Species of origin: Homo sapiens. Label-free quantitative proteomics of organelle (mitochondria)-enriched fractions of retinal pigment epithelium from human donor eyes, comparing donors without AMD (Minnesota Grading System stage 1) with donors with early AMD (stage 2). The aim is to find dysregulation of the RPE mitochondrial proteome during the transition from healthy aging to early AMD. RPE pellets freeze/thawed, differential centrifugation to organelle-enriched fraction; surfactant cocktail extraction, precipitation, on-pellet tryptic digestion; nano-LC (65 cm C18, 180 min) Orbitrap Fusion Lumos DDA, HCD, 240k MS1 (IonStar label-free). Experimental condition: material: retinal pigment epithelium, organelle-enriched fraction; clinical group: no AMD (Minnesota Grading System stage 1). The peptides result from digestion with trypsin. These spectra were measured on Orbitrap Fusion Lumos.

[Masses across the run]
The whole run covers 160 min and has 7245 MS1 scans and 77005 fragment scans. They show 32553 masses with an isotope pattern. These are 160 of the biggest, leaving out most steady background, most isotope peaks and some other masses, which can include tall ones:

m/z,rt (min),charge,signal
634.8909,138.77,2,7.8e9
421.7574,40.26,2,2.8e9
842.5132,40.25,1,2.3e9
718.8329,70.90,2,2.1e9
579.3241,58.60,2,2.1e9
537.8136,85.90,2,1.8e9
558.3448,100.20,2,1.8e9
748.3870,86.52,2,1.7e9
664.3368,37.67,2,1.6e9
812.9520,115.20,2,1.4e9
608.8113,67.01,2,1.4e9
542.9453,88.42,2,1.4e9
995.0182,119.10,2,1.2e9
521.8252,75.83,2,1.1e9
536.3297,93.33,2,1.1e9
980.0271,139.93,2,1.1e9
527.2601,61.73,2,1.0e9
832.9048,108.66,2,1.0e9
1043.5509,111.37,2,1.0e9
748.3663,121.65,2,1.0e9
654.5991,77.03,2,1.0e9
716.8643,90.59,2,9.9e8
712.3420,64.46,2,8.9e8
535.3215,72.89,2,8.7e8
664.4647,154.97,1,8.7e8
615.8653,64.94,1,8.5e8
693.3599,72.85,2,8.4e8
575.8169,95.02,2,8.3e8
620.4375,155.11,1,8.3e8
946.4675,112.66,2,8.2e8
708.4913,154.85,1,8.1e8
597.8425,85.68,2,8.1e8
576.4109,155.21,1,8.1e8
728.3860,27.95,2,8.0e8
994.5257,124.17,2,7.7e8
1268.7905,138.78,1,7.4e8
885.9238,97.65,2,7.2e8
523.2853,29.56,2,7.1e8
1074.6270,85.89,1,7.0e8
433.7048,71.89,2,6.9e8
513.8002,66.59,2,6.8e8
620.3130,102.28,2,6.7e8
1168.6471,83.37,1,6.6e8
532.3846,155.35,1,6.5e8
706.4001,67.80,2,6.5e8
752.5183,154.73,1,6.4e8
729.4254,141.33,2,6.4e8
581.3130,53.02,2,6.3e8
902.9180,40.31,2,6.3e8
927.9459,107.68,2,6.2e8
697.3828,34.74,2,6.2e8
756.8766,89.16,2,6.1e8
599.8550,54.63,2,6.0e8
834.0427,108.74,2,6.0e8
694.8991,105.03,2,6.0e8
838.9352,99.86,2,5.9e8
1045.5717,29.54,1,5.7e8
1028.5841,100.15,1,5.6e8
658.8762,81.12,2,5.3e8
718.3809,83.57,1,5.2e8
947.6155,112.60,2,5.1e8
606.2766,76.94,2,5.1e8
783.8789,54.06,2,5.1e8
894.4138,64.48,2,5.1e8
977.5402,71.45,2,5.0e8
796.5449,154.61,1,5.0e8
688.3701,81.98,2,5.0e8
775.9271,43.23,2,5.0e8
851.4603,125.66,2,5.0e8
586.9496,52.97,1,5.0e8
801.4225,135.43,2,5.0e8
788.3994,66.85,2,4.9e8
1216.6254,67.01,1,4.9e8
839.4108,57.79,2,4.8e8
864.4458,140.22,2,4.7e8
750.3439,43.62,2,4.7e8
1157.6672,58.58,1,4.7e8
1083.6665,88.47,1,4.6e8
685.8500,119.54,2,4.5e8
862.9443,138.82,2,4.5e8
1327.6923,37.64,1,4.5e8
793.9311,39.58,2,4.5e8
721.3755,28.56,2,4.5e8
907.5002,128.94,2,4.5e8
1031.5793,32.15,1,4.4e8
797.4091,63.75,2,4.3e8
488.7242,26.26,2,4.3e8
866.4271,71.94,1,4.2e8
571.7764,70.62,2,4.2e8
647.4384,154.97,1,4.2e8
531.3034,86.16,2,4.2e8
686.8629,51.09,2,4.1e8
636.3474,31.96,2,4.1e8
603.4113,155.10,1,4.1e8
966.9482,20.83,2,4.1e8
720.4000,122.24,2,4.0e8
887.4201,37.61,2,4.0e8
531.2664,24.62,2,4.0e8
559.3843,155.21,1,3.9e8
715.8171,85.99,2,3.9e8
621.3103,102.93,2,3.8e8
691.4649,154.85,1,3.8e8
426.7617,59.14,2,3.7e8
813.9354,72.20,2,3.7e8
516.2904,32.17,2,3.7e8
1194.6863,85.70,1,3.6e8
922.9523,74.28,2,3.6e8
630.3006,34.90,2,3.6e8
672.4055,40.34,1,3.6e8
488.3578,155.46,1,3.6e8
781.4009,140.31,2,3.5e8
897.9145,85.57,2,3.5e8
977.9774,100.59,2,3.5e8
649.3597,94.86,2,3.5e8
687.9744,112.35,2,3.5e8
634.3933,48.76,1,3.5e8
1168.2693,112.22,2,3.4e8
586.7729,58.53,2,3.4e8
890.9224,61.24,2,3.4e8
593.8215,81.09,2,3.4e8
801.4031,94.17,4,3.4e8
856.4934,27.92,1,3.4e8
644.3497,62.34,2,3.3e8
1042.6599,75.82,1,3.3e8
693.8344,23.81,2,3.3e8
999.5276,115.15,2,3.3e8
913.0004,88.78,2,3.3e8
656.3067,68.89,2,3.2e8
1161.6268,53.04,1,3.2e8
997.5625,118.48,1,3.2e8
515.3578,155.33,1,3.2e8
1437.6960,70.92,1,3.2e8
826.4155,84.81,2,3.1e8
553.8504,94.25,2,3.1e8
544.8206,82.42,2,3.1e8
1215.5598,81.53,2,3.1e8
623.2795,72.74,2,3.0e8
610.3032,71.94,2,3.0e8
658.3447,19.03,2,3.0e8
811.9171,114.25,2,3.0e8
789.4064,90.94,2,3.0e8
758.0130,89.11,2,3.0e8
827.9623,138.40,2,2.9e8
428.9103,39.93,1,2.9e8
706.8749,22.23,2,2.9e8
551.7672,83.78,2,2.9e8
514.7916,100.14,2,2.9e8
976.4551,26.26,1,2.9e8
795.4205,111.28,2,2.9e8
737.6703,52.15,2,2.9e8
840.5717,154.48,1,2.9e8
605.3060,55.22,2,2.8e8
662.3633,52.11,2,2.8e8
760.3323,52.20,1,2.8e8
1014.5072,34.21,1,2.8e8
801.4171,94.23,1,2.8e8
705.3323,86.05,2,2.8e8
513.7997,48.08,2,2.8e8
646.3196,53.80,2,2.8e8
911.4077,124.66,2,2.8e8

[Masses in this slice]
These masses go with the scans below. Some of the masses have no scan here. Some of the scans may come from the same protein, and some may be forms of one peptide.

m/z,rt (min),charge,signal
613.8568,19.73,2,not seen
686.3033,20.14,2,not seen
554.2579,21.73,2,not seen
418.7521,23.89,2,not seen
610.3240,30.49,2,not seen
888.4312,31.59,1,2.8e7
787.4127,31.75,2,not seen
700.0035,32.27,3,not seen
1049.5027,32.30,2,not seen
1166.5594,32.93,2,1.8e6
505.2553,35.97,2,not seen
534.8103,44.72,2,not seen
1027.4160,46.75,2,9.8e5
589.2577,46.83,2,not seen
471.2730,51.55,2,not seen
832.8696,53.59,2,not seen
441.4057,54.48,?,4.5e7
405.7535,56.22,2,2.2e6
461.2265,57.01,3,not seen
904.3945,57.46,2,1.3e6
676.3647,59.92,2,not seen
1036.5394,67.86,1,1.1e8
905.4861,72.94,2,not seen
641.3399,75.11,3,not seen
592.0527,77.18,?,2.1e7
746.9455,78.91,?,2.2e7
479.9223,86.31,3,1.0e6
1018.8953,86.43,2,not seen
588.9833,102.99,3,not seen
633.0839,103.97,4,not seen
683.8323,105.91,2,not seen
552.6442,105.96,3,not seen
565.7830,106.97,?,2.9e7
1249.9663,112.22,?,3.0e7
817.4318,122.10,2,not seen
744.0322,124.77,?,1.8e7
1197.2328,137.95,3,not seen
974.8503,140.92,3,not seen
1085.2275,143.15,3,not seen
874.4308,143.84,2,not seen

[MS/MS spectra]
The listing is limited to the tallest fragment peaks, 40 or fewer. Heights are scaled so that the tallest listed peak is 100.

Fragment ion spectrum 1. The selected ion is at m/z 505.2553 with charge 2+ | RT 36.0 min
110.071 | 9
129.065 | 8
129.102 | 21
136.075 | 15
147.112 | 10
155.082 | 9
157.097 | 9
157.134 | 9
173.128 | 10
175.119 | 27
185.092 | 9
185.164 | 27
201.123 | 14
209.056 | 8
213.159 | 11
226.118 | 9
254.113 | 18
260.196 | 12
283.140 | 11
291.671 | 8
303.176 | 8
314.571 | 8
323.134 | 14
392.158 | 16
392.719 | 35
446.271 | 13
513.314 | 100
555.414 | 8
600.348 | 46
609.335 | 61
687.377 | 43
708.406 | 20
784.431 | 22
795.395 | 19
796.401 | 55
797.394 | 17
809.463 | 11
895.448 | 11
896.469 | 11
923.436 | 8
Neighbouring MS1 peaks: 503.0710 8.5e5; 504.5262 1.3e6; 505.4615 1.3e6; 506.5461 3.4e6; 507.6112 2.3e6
Fragment annotation:
internal PS-CO 157.10
y1 175.12
internal PS 185.09
b2-NH3 209.06
y5-H2O++ 291.67
y2 303.18
b3 323.13
b4-H2O 392.16
y7++ 392.72
y4 513.31
y5 600.35
y6 687.38
y7 784.43
Possible identities:
1. [-17.0265]-QNPSSPLQR (99%)

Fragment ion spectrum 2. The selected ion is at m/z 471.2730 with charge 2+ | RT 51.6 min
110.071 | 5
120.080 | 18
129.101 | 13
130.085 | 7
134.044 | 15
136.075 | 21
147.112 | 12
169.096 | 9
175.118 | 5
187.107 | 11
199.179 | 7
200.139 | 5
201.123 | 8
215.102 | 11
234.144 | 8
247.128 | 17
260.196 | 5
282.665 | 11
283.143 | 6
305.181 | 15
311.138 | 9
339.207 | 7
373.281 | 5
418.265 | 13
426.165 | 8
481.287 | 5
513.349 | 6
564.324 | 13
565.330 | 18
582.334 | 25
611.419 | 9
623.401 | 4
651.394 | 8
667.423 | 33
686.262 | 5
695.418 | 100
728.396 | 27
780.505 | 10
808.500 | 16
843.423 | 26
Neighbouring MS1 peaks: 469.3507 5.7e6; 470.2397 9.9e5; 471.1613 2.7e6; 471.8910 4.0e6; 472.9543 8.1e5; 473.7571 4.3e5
Fragment annotation:
y1 134.04
y2 247.13
b5-H2O++ 282.67
b6-H2O++ 339.21
b4 481.29
b5-H2O 564.32
b5 582.33
a6 667.42
b6 695.42
a7 780.51
b7 808.50
Possible identities:
1. RPQVTLLD (95%)

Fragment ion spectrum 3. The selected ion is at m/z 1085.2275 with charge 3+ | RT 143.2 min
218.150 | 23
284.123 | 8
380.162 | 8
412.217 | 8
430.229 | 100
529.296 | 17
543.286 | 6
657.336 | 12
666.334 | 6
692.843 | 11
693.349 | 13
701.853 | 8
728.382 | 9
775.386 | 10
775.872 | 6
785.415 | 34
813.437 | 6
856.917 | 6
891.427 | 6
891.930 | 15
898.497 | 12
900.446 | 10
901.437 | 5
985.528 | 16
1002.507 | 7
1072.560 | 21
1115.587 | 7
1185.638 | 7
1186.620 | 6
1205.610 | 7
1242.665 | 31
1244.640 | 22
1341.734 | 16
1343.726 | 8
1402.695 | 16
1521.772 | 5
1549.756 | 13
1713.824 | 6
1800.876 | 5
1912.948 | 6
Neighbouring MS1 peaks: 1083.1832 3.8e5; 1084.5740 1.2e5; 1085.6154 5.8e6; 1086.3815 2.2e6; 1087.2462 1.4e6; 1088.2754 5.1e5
Fragment annotation:
y2 218.15
internal PDA 284.12
y4-H2O 412.22
y4 430.23
y5 529.30
b5 543.29
b12-H2O++ 657.34
b12++ 666.33
b13-H2O++ 692.84
b13-NH3++ 693.35
b13++ 701.85
y7 728.38
b14++ 775.39
y8 785.42
b15++ 856.92
b16-H2O++ 891.43
b16-NH3++ 891.93
y9 898.50
b16++ 900.45
y10 985.53
b9 1002.51
y11 1072.56
b10 1115.59
y12 1185.64
y13 1242.67
b11 1244.64
y14 1341.73
b13 1402.70
a14 1521.77
b14 1549.76
b17 1912.95
Possible identities:
1. ASLDRPFTNLESAFYSIVGLSSLGAQVPDAK (99%)

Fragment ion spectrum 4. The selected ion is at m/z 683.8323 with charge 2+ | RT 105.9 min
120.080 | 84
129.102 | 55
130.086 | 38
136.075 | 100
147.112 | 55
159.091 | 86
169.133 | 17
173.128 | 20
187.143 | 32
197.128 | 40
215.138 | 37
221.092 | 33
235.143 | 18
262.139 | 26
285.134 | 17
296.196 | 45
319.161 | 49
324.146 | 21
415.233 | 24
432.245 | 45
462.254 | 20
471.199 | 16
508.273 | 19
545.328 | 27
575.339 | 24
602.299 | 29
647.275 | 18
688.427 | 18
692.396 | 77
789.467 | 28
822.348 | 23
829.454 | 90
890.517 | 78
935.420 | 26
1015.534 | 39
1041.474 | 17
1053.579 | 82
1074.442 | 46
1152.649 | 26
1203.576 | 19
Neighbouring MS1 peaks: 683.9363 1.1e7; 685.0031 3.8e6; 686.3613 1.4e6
Fragment annotation:
Imm-F 120.08
y1-H2O 129.10
y1-NH3 130.09
Imm-Y 136.08
y1 147.11
Imm-W 159.09
b2 221.09
y2 262.14
internal HF 285.13
y3 319.16
internal WH 324.15
y7++ 415.23
y4 432.25
y8++ 508.27
y5 545.33
y10++ 602.30
y6 692.40
b6 822.35
y7 829.45
b7 935.42
y8 1015.53
Possible identities:
1. YGMWHFLLGDK (99%)
Likely interfering peptide: LTVYTTLIDVTK [z=2] - b2 215.14, y4 462.25, y5 575.34, y6 688.43, y7 789.47, y8 890.52, y9 1053.58, y10 1152.65

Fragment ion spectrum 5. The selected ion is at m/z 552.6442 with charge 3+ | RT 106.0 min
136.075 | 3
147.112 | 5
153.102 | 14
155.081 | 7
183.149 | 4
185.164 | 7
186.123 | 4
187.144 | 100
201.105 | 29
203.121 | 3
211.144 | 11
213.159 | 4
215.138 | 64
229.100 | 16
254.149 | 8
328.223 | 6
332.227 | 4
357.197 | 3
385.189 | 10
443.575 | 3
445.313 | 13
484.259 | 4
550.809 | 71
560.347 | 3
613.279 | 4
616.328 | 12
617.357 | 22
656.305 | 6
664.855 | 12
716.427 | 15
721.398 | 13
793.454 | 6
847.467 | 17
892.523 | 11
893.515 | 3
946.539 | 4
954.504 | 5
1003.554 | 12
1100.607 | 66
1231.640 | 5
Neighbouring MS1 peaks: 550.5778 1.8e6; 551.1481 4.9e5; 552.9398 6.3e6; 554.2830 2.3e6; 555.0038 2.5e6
Fragment annotation:
y1 147.11
internal PG 155.08
internal LP-CO 183.15
internal GK 186.12
a2 187.14
internal PM-CO 201.11
internal LP 211.14
b2 215.14
internal PM 229.10
internal PGV 254.15
b3 328.22
y3 332.23
internal MPGV 385.19
y13+++ 443.58
y4 445.31
internal PGVMV 484.26
y11++ 550.81
internal PMPGVM 613.28
y12++ 616.33
y6 617.36
y13++ 664.86
y7 716.43
y14++ 721.40
y8 847.47
y9 946.54
y10 1003.55
y11 1100.61
y12 1231.64
Possible identities:
1. TLLPMPGVMVGDIGKK (99%)

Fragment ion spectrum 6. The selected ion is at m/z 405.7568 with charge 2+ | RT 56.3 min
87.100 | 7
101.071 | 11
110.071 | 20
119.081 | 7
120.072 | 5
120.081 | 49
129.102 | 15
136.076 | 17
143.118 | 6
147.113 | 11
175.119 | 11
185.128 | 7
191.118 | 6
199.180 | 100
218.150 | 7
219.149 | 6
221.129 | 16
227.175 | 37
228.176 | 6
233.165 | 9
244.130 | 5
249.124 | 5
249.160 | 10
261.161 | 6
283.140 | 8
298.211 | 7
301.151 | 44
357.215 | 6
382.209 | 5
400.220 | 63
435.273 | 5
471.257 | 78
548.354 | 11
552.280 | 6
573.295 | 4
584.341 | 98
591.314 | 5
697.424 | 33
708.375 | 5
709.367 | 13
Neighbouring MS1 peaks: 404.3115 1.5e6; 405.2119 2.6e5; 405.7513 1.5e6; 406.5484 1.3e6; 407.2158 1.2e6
Fragment annotation:
y1-H2O 129.10
y1 147.11
a2 199.18
b2 227.18
b2 isotope 228.18
y6 584.34
y7 697.42
Possible identities:
1. ILPGSPVK (85%)

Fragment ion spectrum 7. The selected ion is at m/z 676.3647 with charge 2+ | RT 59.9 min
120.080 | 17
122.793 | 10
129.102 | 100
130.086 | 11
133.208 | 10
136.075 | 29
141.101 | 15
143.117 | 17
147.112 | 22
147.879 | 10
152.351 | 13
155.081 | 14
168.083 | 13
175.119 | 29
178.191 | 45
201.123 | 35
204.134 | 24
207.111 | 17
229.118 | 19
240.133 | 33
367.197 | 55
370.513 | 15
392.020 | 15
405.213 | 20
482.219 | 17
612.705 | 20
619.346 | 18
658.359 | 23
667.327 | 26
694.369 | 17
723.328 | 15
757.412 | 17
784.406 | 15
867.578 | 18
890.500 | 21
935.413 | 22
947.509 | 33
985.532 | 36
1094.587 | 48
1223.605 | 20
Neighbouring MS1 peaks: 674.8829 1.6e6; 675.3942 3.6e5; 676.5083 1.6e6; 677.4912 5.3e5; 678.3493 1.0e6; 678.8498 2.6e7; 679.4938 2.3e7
Fragment annotation:
Imm-F 120.08
y1-H2O 129.10
y1-NH3 130.09
Imm-Y 136.08
y1 147.11
internal GP 155.08
internal ID-CO 201.12
y2 204.13
internal ID 229.12
b2-H2O 240.13
y3 367.20
b3 405.21
y4 482.22
b6 658.36
y6 694.37
b7 757.41
y8 890.50
y9 947.51
b9 985.53
y10 1094.59
Possible identities:
1. KEFGPVVIDYGK (99%)

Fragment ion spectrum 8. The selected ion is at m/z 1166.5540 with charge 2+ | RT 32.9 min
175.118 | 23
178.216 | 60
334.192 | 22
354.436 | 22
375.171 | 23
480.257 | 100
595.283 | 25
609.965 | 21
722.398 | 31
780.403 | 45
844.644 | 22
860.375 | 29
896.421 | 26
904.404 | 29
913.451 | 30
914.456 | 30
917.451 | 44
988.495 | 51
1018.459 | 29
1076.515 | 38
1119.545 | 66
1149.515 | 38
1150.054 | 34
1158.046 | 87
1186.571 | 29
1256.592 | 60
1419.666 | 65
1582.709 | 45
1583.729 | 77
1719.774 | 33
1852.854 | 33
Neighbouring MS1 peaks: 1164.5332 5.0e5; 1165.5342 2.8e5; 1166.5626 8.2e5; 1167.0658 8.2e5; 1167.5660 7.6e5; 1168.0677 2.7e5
Fragment annotation:
y1 175.12
y4 480.26
y5 595.28
y7 780.40
b8-NH3 896.42
b8 913.45
b8 isotope 914.46
y8 917.45
y9 988.50
b9 1076.52
y10 1119.55
prec-NH3++ 1158.05
y11 1256.59
y12 1419.67
y13 1582.71
y14 1719.77
b16 1852.85
Possible identities:
1. ALLNNSHYYHMAHGKDFASR (99%)

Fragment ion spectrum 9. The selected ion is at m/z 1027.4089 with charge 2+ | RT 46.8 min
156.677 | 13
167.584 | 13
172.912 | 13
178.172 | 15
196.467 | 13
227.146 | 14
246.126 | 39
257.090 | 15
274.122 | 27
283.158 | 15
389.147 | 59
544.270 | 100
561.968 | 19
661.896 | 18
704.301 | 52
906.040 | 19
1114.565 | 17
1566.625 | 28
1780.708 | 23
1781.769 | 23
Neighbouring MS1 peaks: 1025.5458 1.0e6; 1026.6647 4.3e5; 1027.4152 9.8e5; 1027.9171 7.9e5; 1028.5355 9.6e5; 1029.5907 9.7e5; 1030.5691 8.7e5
Fragment annotation:
a2 246.13
b2 274.12
b3 389.15
y5 544.27
y6 704.30
y13 1566.63
y15 1780.71
Possible identities:
1. C[+57.0215]LDVDEC[+57.0215]ETEVC[+57.0215]PGENK (90%)

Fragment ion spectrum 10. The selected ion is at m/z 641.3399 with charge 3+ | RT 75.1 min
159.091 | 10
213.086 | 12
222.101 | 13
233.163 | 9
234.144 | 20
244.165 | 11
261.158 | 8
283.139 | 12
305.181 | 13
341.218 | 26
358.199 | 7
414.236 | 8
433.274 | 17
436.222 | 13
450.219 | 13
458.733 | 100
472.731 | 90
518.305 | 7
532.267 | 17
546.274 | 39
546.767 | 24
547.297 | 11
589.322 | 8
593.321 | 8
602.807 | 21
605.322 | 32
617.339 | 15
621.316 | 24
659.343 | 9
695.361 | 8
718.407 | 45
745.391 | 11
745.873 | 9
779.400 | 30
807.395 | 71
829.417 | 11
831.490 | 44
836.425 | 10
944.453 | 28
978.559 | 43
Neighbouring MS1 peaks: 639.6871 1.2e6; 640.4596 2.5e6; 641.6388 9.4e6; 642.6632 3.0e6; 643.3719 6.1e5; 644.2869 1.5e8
Fragment annotation:
Imm-W 159.09
internal FL-CO 233.16
y2 234.14
internal FL 261.16
y3 305.18
internal LGDK 414.24
y4 433.27
b7++ 472.73
a5 593.32
b9++ 602.81
y6 605.32
b5 621.32
b10++ 659.34
y7 718.41
a6 779.40
b6 807.40
y8 831.49
b14-NH3++ 836.43
b7 944.45
y9 978.56
Possible identities:
1. LRYGMWHFLLGDKASK (99%)

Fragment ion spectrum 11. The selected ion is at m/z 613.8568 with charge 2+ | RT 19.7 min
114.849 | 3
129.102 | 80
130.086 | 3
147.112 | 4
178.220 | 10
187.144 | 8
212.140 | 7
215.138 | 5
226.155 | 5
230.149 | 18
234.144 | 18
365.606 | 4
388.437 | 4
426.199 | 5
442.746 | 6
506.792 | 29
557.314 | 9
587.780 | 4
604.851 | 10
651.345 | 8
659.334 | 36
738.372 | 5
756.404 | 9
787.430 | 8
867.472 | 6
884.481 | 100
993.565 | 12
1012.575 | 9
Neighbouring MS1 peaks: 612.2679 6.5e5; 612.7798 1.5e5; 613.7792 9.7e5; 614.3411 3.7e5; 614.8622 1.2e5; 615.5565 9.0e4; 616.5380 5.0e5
Fragment annotation:
y1-H2O 129.10
y1-NH3 130.09
y1 147.11
a2 187.14
internal TK-H2O 212.14
b2 215.14
internal KP 226.16
internal TK 230.15
y2 234.14
internal PQAE 426.20
y8++ 442.75
y9++ 506.79
y10++ 557.31
prec-H2O++ 604.85
internal PKPQAE 651.35
y6 659.33
y7 787.43
y8 884.48
b9 993.57
y9 1012.58
Possible identities:
1. LTKPKPQAESK (99%)

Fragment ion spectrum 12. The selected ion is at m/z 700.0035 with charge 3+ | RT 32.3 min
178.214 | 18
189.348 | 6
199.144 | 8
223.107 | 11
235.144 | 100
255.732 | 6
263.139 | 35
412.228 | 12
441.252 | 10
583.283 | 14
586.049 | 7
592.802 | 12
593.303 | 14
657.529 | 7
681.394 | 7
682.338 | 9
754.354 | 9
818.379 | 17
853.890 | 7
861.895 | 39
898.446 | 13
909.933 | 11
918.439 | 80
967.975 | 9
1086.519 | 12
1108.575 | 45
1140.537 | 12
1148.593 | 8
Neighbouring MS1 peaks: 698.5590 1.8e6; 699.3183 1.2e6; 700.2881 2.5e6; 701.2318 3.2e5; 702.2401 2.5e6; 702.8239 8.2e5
Fragment annotation:
a2 235.14
b2 263.14
y3 412.23
y14++ 818.38
y15++ 861.90
y8 898.45
y16-NH3++ 909.93
y16++ 918.44
y17++ 967.98
y10 1108.58
Possible identities:
1. YVISETC[+57.0215]HPLEGNSVHQK (90%)

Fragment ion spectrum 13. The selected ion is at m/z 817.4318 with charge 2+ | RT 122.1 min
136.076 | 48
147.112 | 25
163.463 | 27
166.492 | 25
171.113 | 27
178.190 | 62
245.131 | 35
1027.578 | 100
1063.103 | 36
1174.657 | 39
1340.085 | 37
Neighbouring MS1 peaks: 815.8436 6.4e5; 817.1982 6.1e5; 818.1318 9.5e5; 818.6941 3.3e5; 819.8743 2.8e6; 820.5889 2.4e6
Fragment annotation:
y1 147.11
internal LG 171.11
b2 245.13
y9 1027.58
y10 1174.66
Possible identities:
1. MLGSAFPETVNNLLK (90%)

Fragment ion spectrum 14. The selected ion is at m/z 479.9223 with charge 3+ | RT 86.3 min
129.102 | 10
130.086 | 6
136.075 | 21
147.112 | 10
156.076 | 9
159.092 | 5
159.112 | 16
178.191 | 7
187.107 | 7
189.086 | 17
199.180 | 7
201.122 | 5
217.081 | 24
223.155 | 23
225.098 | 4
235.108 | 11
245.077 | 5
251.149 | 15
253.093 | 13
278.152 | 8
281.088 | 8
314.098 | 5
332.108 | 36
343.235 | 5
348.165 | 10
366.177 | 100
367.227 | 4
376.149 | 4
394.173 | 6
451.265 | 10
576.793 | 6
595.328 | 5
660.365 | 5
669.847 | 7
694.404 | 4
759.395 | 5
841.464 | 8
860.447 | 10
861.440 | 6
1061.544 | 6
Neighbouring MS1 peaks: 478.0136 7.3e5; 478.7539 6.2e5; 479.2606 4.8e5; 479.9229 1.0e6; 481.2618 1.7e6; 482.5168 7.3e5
Fragment annotation:
y1-H2O 129.10
y1-NH3 130.09
y1 147.11
a2 159.11
b2 187.11
y2 278.15
y10++ 576.79
y5 595.33
y12++ 669.85
y7 841.46
Possible identities:
1. VSVSSHFVGFLMK (99%)

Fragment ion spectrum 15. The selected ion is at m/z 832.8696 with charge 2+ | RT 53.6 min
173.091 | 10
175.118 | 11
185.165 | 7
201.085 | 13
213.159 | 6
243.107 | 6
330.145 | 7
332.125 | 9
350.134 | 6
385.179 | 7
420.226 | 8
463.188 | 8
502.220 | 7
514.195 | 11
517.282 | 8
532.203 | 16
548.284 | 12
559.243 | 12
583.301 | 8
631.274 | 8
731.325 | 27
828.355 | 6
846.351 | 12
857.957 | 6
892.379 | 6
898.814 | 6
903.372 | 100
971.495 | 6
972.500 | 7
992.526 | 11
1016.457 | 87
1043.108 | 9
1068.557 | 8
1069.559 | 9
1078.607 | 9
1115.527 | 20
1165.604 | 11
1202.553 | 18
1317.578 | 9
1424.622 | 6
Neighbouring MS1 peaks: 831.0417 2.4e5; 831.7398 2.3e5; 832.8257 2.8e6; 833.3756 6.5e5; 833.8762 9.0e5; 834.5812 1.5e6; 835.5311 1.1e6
Fragment annotation:
a2 173.09
y1 175.12
internal VL-CO 185.17
b2 201.09
internal VL 213.16
b3-H2O 330.15
internal FDS-H2O 332.13
internal FDS 350.13
b4 463.19
b5-H2O 532.20
y4 559.24
b6-H2O 631.27
y6 731.33
y7-H2O 828.36
y7 846.35
y8 903.37
y9 1016.46
y10 1115.53
y11 1202.55
y12 1317.58
Possible identities:
1. EAFDSVLGDTASC[+57.0215]HR (99%)

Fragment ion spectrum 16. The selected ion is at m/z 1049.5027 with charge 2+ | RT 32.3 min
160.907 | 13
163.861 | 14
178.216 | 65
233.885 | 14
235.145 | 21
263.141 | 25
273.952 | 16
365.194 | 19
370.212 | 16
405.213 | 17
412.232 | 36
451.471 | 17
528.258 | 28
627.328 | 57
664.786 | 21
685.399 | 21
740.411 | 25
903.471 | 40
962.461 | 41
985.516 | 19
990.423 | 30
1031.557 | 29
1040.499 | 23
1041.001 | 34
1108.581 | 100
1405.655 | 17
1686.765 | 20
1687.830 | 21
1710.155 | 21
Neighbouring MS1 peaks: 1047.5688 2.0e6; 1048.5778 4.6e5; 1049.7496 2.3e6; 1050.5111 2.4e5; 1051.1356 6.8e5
The same neutral mass as scan 12, in a different charge state and at about the same time. Shared peaks include scan 12's b2, y3 and y10.
Fragment annotation:
a2 235.15
b2 263.14
internal VHQ 365.19
y3 412.23
b8 990.42
prec-H2O++ 1040.50
prec-NH3++ 1041.00
y10 1108.58
y12 1405.66
b15 1686.77
Possible identities:
1. YVISETC[+57.0215]HPLEGNSVHQK (60%)

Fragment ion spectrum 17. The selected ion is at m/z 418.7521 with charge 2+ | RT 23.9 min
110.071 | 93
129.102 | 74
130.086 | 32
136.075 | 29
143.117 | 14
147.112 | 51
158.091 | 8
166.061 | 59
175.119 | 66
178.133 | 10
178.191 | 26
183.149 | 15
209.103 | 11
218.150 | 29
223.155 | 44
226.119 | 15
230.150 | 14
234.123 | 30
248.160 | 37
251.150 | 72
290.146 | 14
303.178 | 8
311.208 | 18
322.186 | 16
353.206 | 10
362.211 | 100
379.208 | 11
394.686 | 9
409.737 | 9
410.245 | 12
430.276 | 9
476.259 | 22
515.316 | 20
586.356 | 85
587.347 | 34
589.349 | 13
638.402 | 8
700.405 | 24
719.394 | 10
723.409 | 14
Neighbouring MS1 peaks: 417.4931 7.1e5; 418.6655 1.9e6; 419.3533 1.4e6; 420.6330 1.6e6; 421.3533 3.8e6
Fragment annotation:
Imm-H 110.07
y1-H2O 129.10
y1-NH3 130.09
y1 147.11
internal HA 209.10
a2 223.16
internal AGP 226.12
y2-H2O 230.15
y2 248.16
b2 251.15
b3 322.19
y7-H2O++ 353.21
y7++ 362.21
b4 379.21
prec-NH3++ 410.25
b5 476.26
y5 515.32
y6 586.36
b6 589.35
y7 723.41
Possible identities:
1. IHAGPITK (99%)

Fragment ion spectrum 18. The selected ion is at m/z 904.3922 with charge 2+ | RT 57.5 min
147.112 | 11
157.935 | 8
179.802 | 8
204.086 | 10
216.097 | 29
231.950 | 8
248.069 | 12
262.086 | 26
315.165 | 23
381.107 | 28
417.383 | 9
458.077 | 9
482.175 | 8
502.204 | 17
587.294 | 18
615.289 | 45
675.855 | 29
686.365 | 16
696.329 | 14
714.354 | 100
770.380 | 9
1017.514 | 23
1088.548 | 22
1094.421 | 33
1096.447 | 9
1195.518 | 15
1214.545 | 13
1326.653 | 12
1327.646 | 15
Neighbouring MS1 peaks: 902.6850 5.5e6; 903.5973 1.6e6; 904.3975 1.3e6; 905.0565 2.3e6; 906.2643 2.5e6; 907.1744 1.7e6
Fragment annotation:
internal C[+57.0215]S 248.07
internal TC[+57.0215] 262.09
y3 381.11
b4 502.20
a5 587.29
b5 615.29
a6 686.37
b6 714.35
y10 1094.42
Possible identities:
1. YNSHLVPEDGTLTC[+57.0215]SD (90%)

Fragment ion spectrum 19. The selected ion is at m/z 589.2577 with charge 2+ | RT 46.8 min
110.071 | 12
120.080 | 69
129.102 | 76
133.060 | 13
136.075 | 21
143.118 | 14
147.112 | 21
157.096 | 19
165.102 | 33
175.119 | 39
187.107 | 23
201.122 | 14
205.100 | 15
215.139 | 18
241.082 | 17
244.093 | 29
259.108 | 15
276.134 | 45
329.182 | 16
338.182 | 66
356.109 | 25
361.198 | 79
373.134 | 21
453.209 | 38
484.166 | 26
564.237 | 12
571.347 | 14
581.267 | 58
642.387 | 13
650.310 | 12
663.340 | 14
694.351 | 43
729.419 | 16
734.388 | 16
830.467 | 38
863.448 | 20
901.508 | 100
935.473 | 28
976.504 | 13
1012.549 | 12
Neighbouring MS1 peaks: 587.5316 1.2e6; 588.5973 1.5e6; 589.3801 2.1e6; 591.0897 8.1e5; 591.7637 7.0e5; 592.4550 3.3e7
Fragment annotation:
Imm-Y 136.08
y1 175.12
b2 241.08
y2 338.18
b3 356.11
internal EDQ 373.13
y3 453.21
b4 484.17
y4-NH3 564.24
y4 581.27
y5 694.35
Possible identities:
1. [-17.0265]-QEDQLQDYR (99%)

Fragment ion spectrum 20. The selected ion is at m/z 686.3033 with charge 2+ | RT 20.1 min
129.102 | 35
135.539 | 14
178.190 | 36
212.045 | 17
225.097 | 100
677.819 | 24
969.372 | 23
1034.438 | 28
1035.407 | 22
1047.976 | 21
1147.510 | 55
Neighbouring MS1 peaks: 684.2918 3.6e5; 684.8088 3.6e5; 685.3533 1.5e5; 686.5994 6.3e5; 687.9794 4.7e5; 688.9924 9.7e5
Fragment annotation:
y1-H2O 129.10
b2 225.10
b8 969.37
y8 1034.44
y9 1147.51
Possible identities:
1. SHLDEEEEQQK (90%)

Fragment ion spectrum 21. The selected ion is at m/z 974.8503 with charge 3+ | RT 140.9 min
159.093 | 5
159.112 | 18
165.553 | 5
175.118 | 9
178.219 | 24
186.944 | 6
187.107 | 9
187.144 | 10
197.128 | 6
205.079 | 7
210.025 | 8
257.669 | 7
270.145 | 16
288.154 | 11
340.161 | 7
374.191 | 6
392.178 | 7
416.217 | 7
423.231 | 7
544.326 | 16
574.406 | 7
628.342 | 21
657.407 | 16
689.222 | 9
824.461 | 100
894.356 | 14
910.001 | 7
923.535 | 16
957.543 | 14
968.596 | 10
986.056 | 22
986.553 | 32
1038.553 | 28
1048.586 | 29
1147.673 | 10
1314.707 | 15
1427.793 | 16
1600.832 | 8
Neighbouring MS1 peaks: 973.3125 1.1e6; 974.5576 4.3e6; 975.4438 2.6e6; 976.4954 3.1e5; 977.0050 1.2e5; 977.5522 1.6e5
Fragment annotation:
a2 159.11
y1 175.12
b2 187.11
internal VP 197.13
b3-H2O 270.15
b3 288.15
internal PPHLV 544.33
y5 628.34
internal PPHLVI 657.41
y7 824.46
y8 923.54
y17++ 986.06
y17++ isotope 986.55
y9 1038.55
y11 1314.71
y12 1427.79
Possible identities:
1. SVTIC[+57.0215]DYLPPHLVIYIDVPVPEVQR (90%)

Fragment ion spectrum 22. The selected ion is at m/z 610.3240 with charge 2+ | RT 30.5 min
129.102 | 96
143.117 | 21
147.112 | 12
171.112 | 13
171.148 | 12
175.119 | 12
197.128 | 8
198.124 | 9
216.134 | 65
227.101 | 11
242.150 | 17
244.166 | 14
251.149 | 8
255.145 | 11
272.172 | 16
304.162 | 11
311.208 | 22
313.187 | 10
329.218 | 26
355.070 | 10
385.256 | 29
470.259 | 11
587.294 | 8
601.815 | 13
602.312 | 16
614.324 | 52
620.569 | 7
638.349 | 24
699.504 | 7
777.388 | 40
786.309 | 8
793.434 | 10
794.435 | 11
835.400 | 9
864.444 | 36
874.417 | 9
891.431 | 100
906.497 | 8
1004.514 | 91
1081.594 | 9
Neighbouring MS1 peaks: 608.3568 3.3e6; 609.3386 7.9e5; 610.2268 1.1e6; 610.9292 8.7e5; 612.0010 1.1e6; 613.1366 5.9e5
Fragment annotation:
y1 175.12
b2-H2O 198.12
b2 216.13
y2-NH3 255.15
y2 272.17
b3-H2O 311.21
b3 329.22
y3 385.26
prec-NH3++ 601.82
prec-NH3++ isotope 602.31
y6 614.32
y7 777.39
b8 835.40
y8 891.43
y9 1004.51
Possible identities:
1. SKINYGGDIPR (99%)
Likely interfering peptide: GLANPEPAPEPK [z=2] - y1 147.11, b2 171.11, b3 242.15, y2 244.17, y4 470.26, y6 638.35, y8 864.44

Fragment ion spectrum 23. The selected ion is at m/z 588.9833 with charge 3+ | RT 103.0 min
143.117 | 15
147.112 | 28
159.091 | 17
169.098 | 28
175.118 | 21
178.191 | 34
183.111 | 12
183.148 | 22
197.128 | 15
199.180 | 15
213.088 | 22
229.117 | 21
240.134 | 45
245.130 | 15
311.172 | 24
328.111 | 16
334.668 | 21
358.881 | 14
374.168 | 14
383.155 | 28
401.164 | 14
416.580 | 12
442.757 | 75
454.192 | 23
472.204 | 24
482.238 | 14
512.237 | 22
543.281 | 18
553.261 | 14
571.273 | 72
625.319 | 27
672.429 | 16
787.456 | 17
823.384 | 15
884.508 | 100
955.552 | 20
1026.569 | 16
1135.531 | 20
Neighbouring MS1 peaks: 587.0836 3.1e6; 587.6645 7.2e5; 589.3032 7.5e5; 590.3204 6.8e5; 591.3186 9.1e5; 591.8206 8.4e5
Fragment annotation:
y1 147.11
internal PA 169.10
internal VP 197.13
internal PD 213.09
internal DL 229.12
internal PAA 240.13
internal PAAA 311.17
internal PDD 328.11
b4-H2O 383.16
b4 401.16
y8++ 442.76
b5-H2O 454.19
b5 472.20
internal PDDLA 512.24
b6-H2O 553.26
b6 571.27
internal PDDLAL 625.32
y6 672.43
y7 787.46
y8 884.51
y9 955.55
Possible identities:
1. EEAAAVPAAAPDDLALLK (99%)

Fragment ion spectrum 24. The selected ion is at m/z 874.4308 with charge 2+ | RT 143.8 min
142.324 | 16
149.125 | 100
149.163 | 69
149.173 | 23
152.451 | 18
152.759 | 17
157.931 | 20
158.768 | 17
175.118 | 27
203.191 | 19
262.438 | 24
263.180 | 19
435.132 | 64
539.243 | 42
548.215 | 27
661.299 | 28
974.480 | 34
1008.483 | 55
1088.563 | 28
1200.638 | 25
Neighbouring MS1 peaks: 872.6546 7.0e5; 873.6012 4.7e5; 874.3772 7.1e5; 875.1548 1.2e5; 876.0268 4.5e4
Fragment annotation:
y1 175.12
b3 435.13
b4 548.22
b5 661.30
y8 974.48
y10 1200.64
Possible identities:
1. C[+57.0215]YQ[-17.0265]LLLSVFQHSNR (40%)

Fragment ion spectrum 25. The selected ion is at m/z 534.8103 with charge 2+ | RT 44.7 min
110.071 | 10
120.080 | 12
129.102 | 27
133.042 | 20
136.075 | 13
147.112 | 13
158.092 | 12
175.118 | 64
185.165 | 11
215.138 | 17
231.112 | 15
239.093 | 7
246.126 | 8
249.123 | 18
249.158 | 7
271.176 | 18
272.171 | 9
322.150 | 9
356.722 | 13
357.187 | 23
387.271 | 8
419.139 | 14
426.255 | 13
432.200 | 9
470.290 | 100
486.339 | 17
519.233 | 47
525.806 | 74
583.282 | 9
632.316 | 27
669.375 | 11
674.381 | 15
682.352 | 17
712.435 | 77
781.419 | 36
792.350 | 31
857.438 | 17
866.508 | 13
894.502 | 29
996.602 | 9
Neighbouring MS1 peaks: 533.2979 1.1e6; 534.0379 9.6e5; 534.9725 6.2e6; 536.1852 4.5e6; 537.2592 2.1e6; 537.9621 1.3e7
Fragment annotation:
y1-NH3 158.09
y1 175.12
y2-NH3 271.18
y6++ 356.72
b3 357.19
y3 387.27
y7-NH3++ 426.26
y8++ 470.29
y4 486.34
prec-H2O++ 525.81
b5 583.28
b6 682.35
y6 712.44
b7 781.42
a8 866.51
b8 894.50
Possible identities:
1. EARPEVVLR (99%)

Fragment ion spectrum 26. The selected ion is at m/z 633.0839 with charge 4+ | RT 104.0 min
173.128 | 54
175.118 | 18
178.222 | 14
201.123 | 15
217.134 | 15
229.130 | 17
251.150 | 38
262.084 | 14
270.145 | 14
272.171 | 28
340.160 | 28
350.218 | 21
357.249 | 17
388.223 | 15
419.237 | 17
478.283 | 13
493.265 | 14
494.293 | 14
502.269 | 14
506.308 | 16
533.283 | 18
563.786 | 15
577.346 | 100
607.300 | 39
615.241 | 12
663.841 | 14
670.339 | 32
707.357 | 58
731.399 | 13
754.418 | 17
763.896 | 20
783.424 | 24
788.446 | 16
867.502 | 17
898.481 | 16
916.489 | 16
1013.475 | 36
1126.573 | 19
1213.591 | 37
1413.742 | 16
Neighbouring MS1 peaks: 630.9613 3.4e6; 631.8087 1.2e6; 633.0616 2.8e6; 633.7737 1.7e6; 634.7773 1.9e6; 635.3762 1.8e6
Fragment annotation:
internal SL-CO 173.13
y1 175.12
internal SL 201.12
b2 251.15
y2 272.17
internal PGGQ 340.16
b3 350.22
y3 419.24
b11-H2O++ 493.27
b11++ 502.27
b5 506.31
y4 533.28
y9++ 563.79
b6 577.35
y10++ 607.30
y11++ 663.84
y5 670.34
y12++ 707.36
y13++ 763.90
y6 783.42
b9 788.45
b10-H2O 898.48
b10 916.49
y8 1013.48
y10 1213.59
Possible identities:
1. LHVVGAPGGQSLSLSLDDLHNFPR (99%)

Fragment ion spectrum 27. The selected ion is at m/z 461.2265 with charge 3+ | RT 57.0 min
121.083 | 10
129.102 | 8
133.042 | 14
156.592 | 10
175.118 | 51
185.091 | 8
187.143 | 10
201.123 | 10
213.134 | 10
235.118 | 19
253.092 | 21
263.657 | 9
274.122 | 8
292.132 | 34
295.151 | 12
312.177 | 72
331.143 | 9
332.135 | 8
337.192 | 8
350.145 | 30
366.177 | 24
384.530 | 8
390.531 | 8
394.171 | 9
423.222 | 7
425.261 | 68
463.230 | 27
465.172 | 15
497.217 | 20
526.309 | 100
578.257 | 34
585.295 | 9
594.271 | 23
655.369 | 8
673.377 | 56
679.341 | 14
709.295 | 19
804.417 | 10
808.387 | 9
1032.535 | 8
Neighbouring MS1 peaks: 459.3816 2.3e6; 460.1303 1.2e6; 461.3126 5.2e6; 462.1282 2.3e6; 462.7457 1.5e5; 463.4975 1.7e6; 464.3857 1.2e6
Fragment annotation:
y2++ 156.59
y1 175.12
a2 185.09
y3++ 213.13
internal PH 235.12
internal HD 253.09
y4++ 263.66
y2-NH3 295.15
y2 312.18
b3-H2O 332.14
y5++ 337.19
b3 350.15
internal HDL 366.18
y9+++ 390.53
y3 425.26
internal PHDL 463.23
b4 465.17
internal HDLM 497.22
y4 526.31
b5 578.26
y9++ 585.30
internal PHDLM 594.27
y5-H2O 655.37
y5 673.38
b6 709.30
y6 804.42
y8 1032.54
Possible identities:
1. DPHDLMFTIHR (99%)

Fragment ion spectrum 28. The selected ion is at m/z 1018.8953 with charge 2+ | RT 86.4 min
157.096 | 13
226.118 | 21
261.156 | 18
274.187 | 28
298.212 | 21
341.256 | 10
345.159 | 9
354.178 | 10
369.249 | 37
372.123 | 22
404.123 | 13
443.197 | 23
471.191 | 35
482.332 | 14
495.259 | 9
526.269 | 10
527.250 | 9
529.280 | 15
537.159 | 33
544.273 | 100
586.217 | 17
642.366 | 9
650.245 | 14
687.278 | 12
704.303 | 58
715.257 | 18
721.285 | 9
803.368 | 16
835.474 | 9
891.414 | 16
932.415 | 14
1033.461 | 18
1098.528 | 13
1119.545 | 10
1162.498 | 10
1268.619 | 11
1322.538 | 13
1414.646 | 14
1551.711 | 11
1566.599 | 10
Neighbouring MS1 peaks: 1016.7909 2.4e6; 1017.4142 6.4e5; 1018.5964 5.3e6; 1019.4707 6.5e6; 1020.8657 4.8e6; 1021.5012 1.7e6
Against scan 9, this peptide measures about 17.03 Da lighter. Shared peaks include scan 9's y5, y6 and y13. Shifted by that mass: that scan's b3 to 372.12.
Fragment annotation:
y2 261.16
b3 372.12
a4 443.20
b4 471.19
y5-NH3 527.25
y5 544.27
b5 586.22
y6-NH3 687.28
y6 704.30
b6 715.26
y7 803.37
y8 932.42
y9 1033.46
y10 1162.50
y11 1322.54
y13 1566.60
Possible identities:
1. C[+39.9949]LDVDEC[+57.0215]ETEVC[+57.0215]PGENK (70%)

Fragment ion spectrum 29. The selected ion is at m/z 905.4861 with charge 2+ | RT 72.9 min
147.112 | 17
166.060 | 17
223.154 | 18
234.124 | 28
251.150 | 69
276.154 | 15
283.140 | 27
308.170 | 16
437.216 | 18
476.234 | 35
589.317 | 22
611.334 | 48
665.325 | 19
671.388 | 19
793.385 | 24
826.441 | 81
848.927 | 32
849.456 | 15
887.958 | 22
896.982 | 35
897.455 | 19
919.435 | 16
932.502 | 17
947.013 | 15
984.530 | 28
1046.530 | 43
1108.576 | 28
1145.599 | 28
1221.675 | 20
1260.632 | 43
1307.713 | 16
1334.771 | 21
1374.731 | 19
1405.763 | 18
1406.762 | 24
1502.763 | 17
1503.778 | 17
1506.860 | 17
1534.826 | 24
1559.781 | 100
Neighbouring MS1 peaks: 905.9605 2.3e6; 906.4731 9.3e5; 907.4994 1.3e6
Fragment annotation:
y1 147.11
y2 276.15
internal PAN 283.14
y4 476.23
y5 589.32
b12++ 611.33
b8 826.44
prec-NH3++ 896.98
y9 984.53
b11 1108.58
b12 1221.68
y12-H2O 1307.71
b14 1405.76
b14 isotope 1406.76
b15 1534.83
Possible identities:
1. RAAGEVLEPANLLAEEK (90%)
Likely interfering peptide: LHGELDVNFNPQLASR [z=2] - b2 251.15, b3 308.17, b4 437.22, b6 665.33, y9 1046.53, y10 1145.60, y11 1260.63, y13 1502.76, y14 1559.78

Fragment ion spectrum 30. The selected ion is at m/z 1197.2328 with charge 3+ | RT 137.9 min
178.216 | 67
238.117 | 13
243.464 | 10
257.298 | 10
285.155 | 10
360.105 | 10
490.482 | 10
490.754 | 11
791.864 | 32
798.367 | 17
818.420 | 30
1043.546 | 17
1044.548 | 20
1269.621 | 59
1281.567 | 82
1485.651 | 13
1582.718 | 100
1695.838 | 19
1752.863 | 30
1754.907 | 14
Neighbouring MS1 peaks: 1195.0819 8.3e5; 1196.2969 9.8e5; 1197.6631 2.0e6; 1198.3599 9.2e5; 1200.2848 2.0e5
Fragment annotation:
y13++ 791.86
y6 798.37
b6 818.42
b8 1043.55
b8 isotope 1044.55
b10 1269.62
y10 1281.57
y12 1485.65
y13 1582.72
b14 1695.84
b15 1752.86
Possible identities:
1. [+42.0106]-MDFLLRPQPEPESLGPGTPGFPEQEEDELHR (90%)

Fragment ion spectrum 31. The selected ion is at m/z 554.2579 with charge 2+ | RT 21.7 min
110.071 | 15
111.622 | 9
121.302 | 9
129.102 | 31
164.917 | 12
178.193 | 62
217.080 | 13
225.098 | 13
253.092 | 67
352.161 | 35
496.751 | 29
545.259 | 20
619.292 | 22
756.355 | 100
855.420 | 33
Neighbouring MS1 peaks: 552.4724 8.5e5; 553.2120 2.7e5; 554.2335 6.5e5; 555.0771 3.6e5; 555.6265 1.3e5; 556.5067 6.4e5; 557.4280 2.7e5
Fragment annotation:
Imm-H 110.07
a2 225.10
b2 253.09
b3 352.16
y8++ 496.75
prec-H2O++ 545.26
y5 619.29
y6 756.36
y7 855.42
Possible identities:
1. DHVHC[+57.0215]LGNR (99%)

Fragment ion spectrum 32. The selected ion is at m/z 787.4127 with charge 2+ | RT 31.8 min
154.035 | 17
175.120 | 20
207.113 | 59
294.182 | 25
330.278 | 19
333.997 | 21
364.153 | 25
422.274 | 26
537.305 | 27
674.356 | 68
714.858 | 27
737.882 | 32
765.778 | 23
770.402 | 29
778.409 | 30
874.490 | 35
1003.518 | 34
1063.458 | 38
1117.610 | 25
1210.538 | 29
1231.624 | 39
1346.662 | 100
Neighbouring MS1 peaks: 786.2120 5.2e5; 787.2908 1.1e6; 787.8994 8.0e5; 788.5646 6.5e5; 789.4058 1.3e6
Fragment annotation:
y2 294.18
y3 422.27
y4 537.31
y5 674.36
y12++ 737.88
prec-H2O++ 778.41
y7 874.49
y8 1003.52
y10 1231.62
y11 1346.66
Possible identities:
1. VKDDIESLHDKFK (99%)

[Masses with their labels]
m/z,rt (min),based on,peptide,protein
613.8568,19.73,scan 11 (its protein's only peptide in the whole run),LTKPKPQAESK,PTN (rests on one peptide)
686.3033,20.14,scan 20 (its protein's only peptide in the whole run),SHLDEEEEQQK,PDCL (rests on one peptide)
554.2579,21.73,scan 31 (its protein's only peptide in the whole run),DHVHC[+57.0215]LGNR,TM2D3 (rests on one peptide)
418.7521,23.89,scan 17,IHAGPITK,PSMC6
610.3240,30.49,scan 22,SKINYGGDIPR,SEC14L2
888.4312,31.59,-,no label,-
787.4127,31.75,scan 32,VKDDIESLHDKFK,DYNC1H1
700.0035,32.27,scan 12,YVISETC[+57.0215]HPLEGNSVHQK,MAP4
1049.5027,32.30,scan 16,YVISETC[+57.0215]HPLEGNSVHQK (uncertain),"MAP4, if the peptide is right"
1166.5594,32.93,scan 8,ALLNNSHYYHMAHGKDFASR,DLD
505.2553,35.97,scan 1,[-17.0265]-QNPSSPLQR,GOLM2
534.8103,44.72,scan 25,EARPEVVLR,CDH3
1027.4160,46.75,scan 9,C[+57.0215]LDVDEC[+57.0215]ETEVC[+57.0215]PGENK,CRELD1
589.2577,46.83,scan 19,[-17.0265]-QEDQLQDYR,GOLM2
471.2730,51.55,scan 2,RPQVTLLD,CYB5R1
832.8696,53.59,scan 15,EAFDSVLGDTASC[+57.0215]HR,TMEM59
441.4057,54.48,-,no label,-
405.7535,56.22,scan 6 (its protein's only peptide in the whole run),ILPGSPVK,SPATA31H1 (rests on one peptide)
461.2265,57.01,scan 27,DPHDLMFTIHR,CDH3
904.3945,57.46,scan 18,YNSHLVPEDGTLTC[+57.0215]SD,SEC14L2
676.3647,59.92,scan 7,KEFGPVVIDYGK,DYNC1H1
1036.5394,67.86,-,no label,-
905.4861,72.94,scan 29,RAAGEVLEPANLLAEEK,ATP6V1D
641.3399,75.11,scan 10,LRYGMWHFLLGDKASK,NDUFA10
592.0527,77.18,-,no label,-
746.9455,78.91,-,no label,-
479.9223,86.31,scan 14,VSVSSHFVGFLMK,SQLE
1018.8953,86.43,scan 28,C[+39.9949]LDVDEC[+57.0215]ETEVC[+57.0215]PGENK (uncertain),"CRELD1, if the peptide is right"
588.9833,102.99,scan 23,EEAAAVPAAAPDDLALLK,MTDH
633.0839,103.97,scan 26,LHVVGAPGGQSLSLSLDDLHNFPR,SUOX
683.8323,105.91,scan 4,YGMWHFLLGDK,NDUFA10
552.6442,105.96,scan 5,TLLPMPGVMVGDIGKK,ACOX3
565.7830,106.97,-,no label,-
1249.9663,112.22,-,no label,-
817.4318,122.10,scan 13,MLGSAFPETVNNLLK,HEATR5B
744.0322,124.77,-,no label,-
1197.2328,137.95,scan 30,[+42.0106]-MDFLLRPQPEPESLGPGTPGFPEQEEDELHR,a variant or close relative of SLC4A2
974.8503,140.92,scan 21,SVTIC[+57.0215]DYLPPHLVIYIDVPVPEVQR,NDUFA10
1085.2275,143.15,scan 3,ASLDRPFTNLESAFYSIVGLSSLGAQVPDAK,RPN2
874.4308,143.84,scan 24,C[+57.0215]YQ[-17.0265]LLLSVFQHSNR (only a guess),"HEATR5B, if the peptide is right"

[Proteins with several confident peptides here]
- Scans 1 and 19: 2 peptides of Protein GOLM2 (GOLM2, Q6P4E1). These scans cover residues 140-148 and 315-323 of its 436 residues.
- Scans 4, 10 and 21: 3 peptides of NADH dehydrogenase [ubiquinone] 1 alpha subcomplex subunit 10, mitochondrial (NDUFA10, O95299). These scans cover residues 36-51 and 192-216 of its 355 residues.
- Scans 7 and 32: 2 peptides of Cytoplasmic dynein 1 heavy chain 1 (DYNC1H1, Q14204). These scans cover residues 612-624 and 1100-1111 of its 4646 residues.
- Scans 18 and 22: 2 peptides of SEC14-like protein 2 (SEC14L2, O76054). These scans cover residues 256-266 and 342-357 of its 403 residues.
- Scans 25 and 27: 2 peptides of Cadherin-3 (CDH3, P22223). These scans cover residues 264-274 and 723-731 of its 829 residues.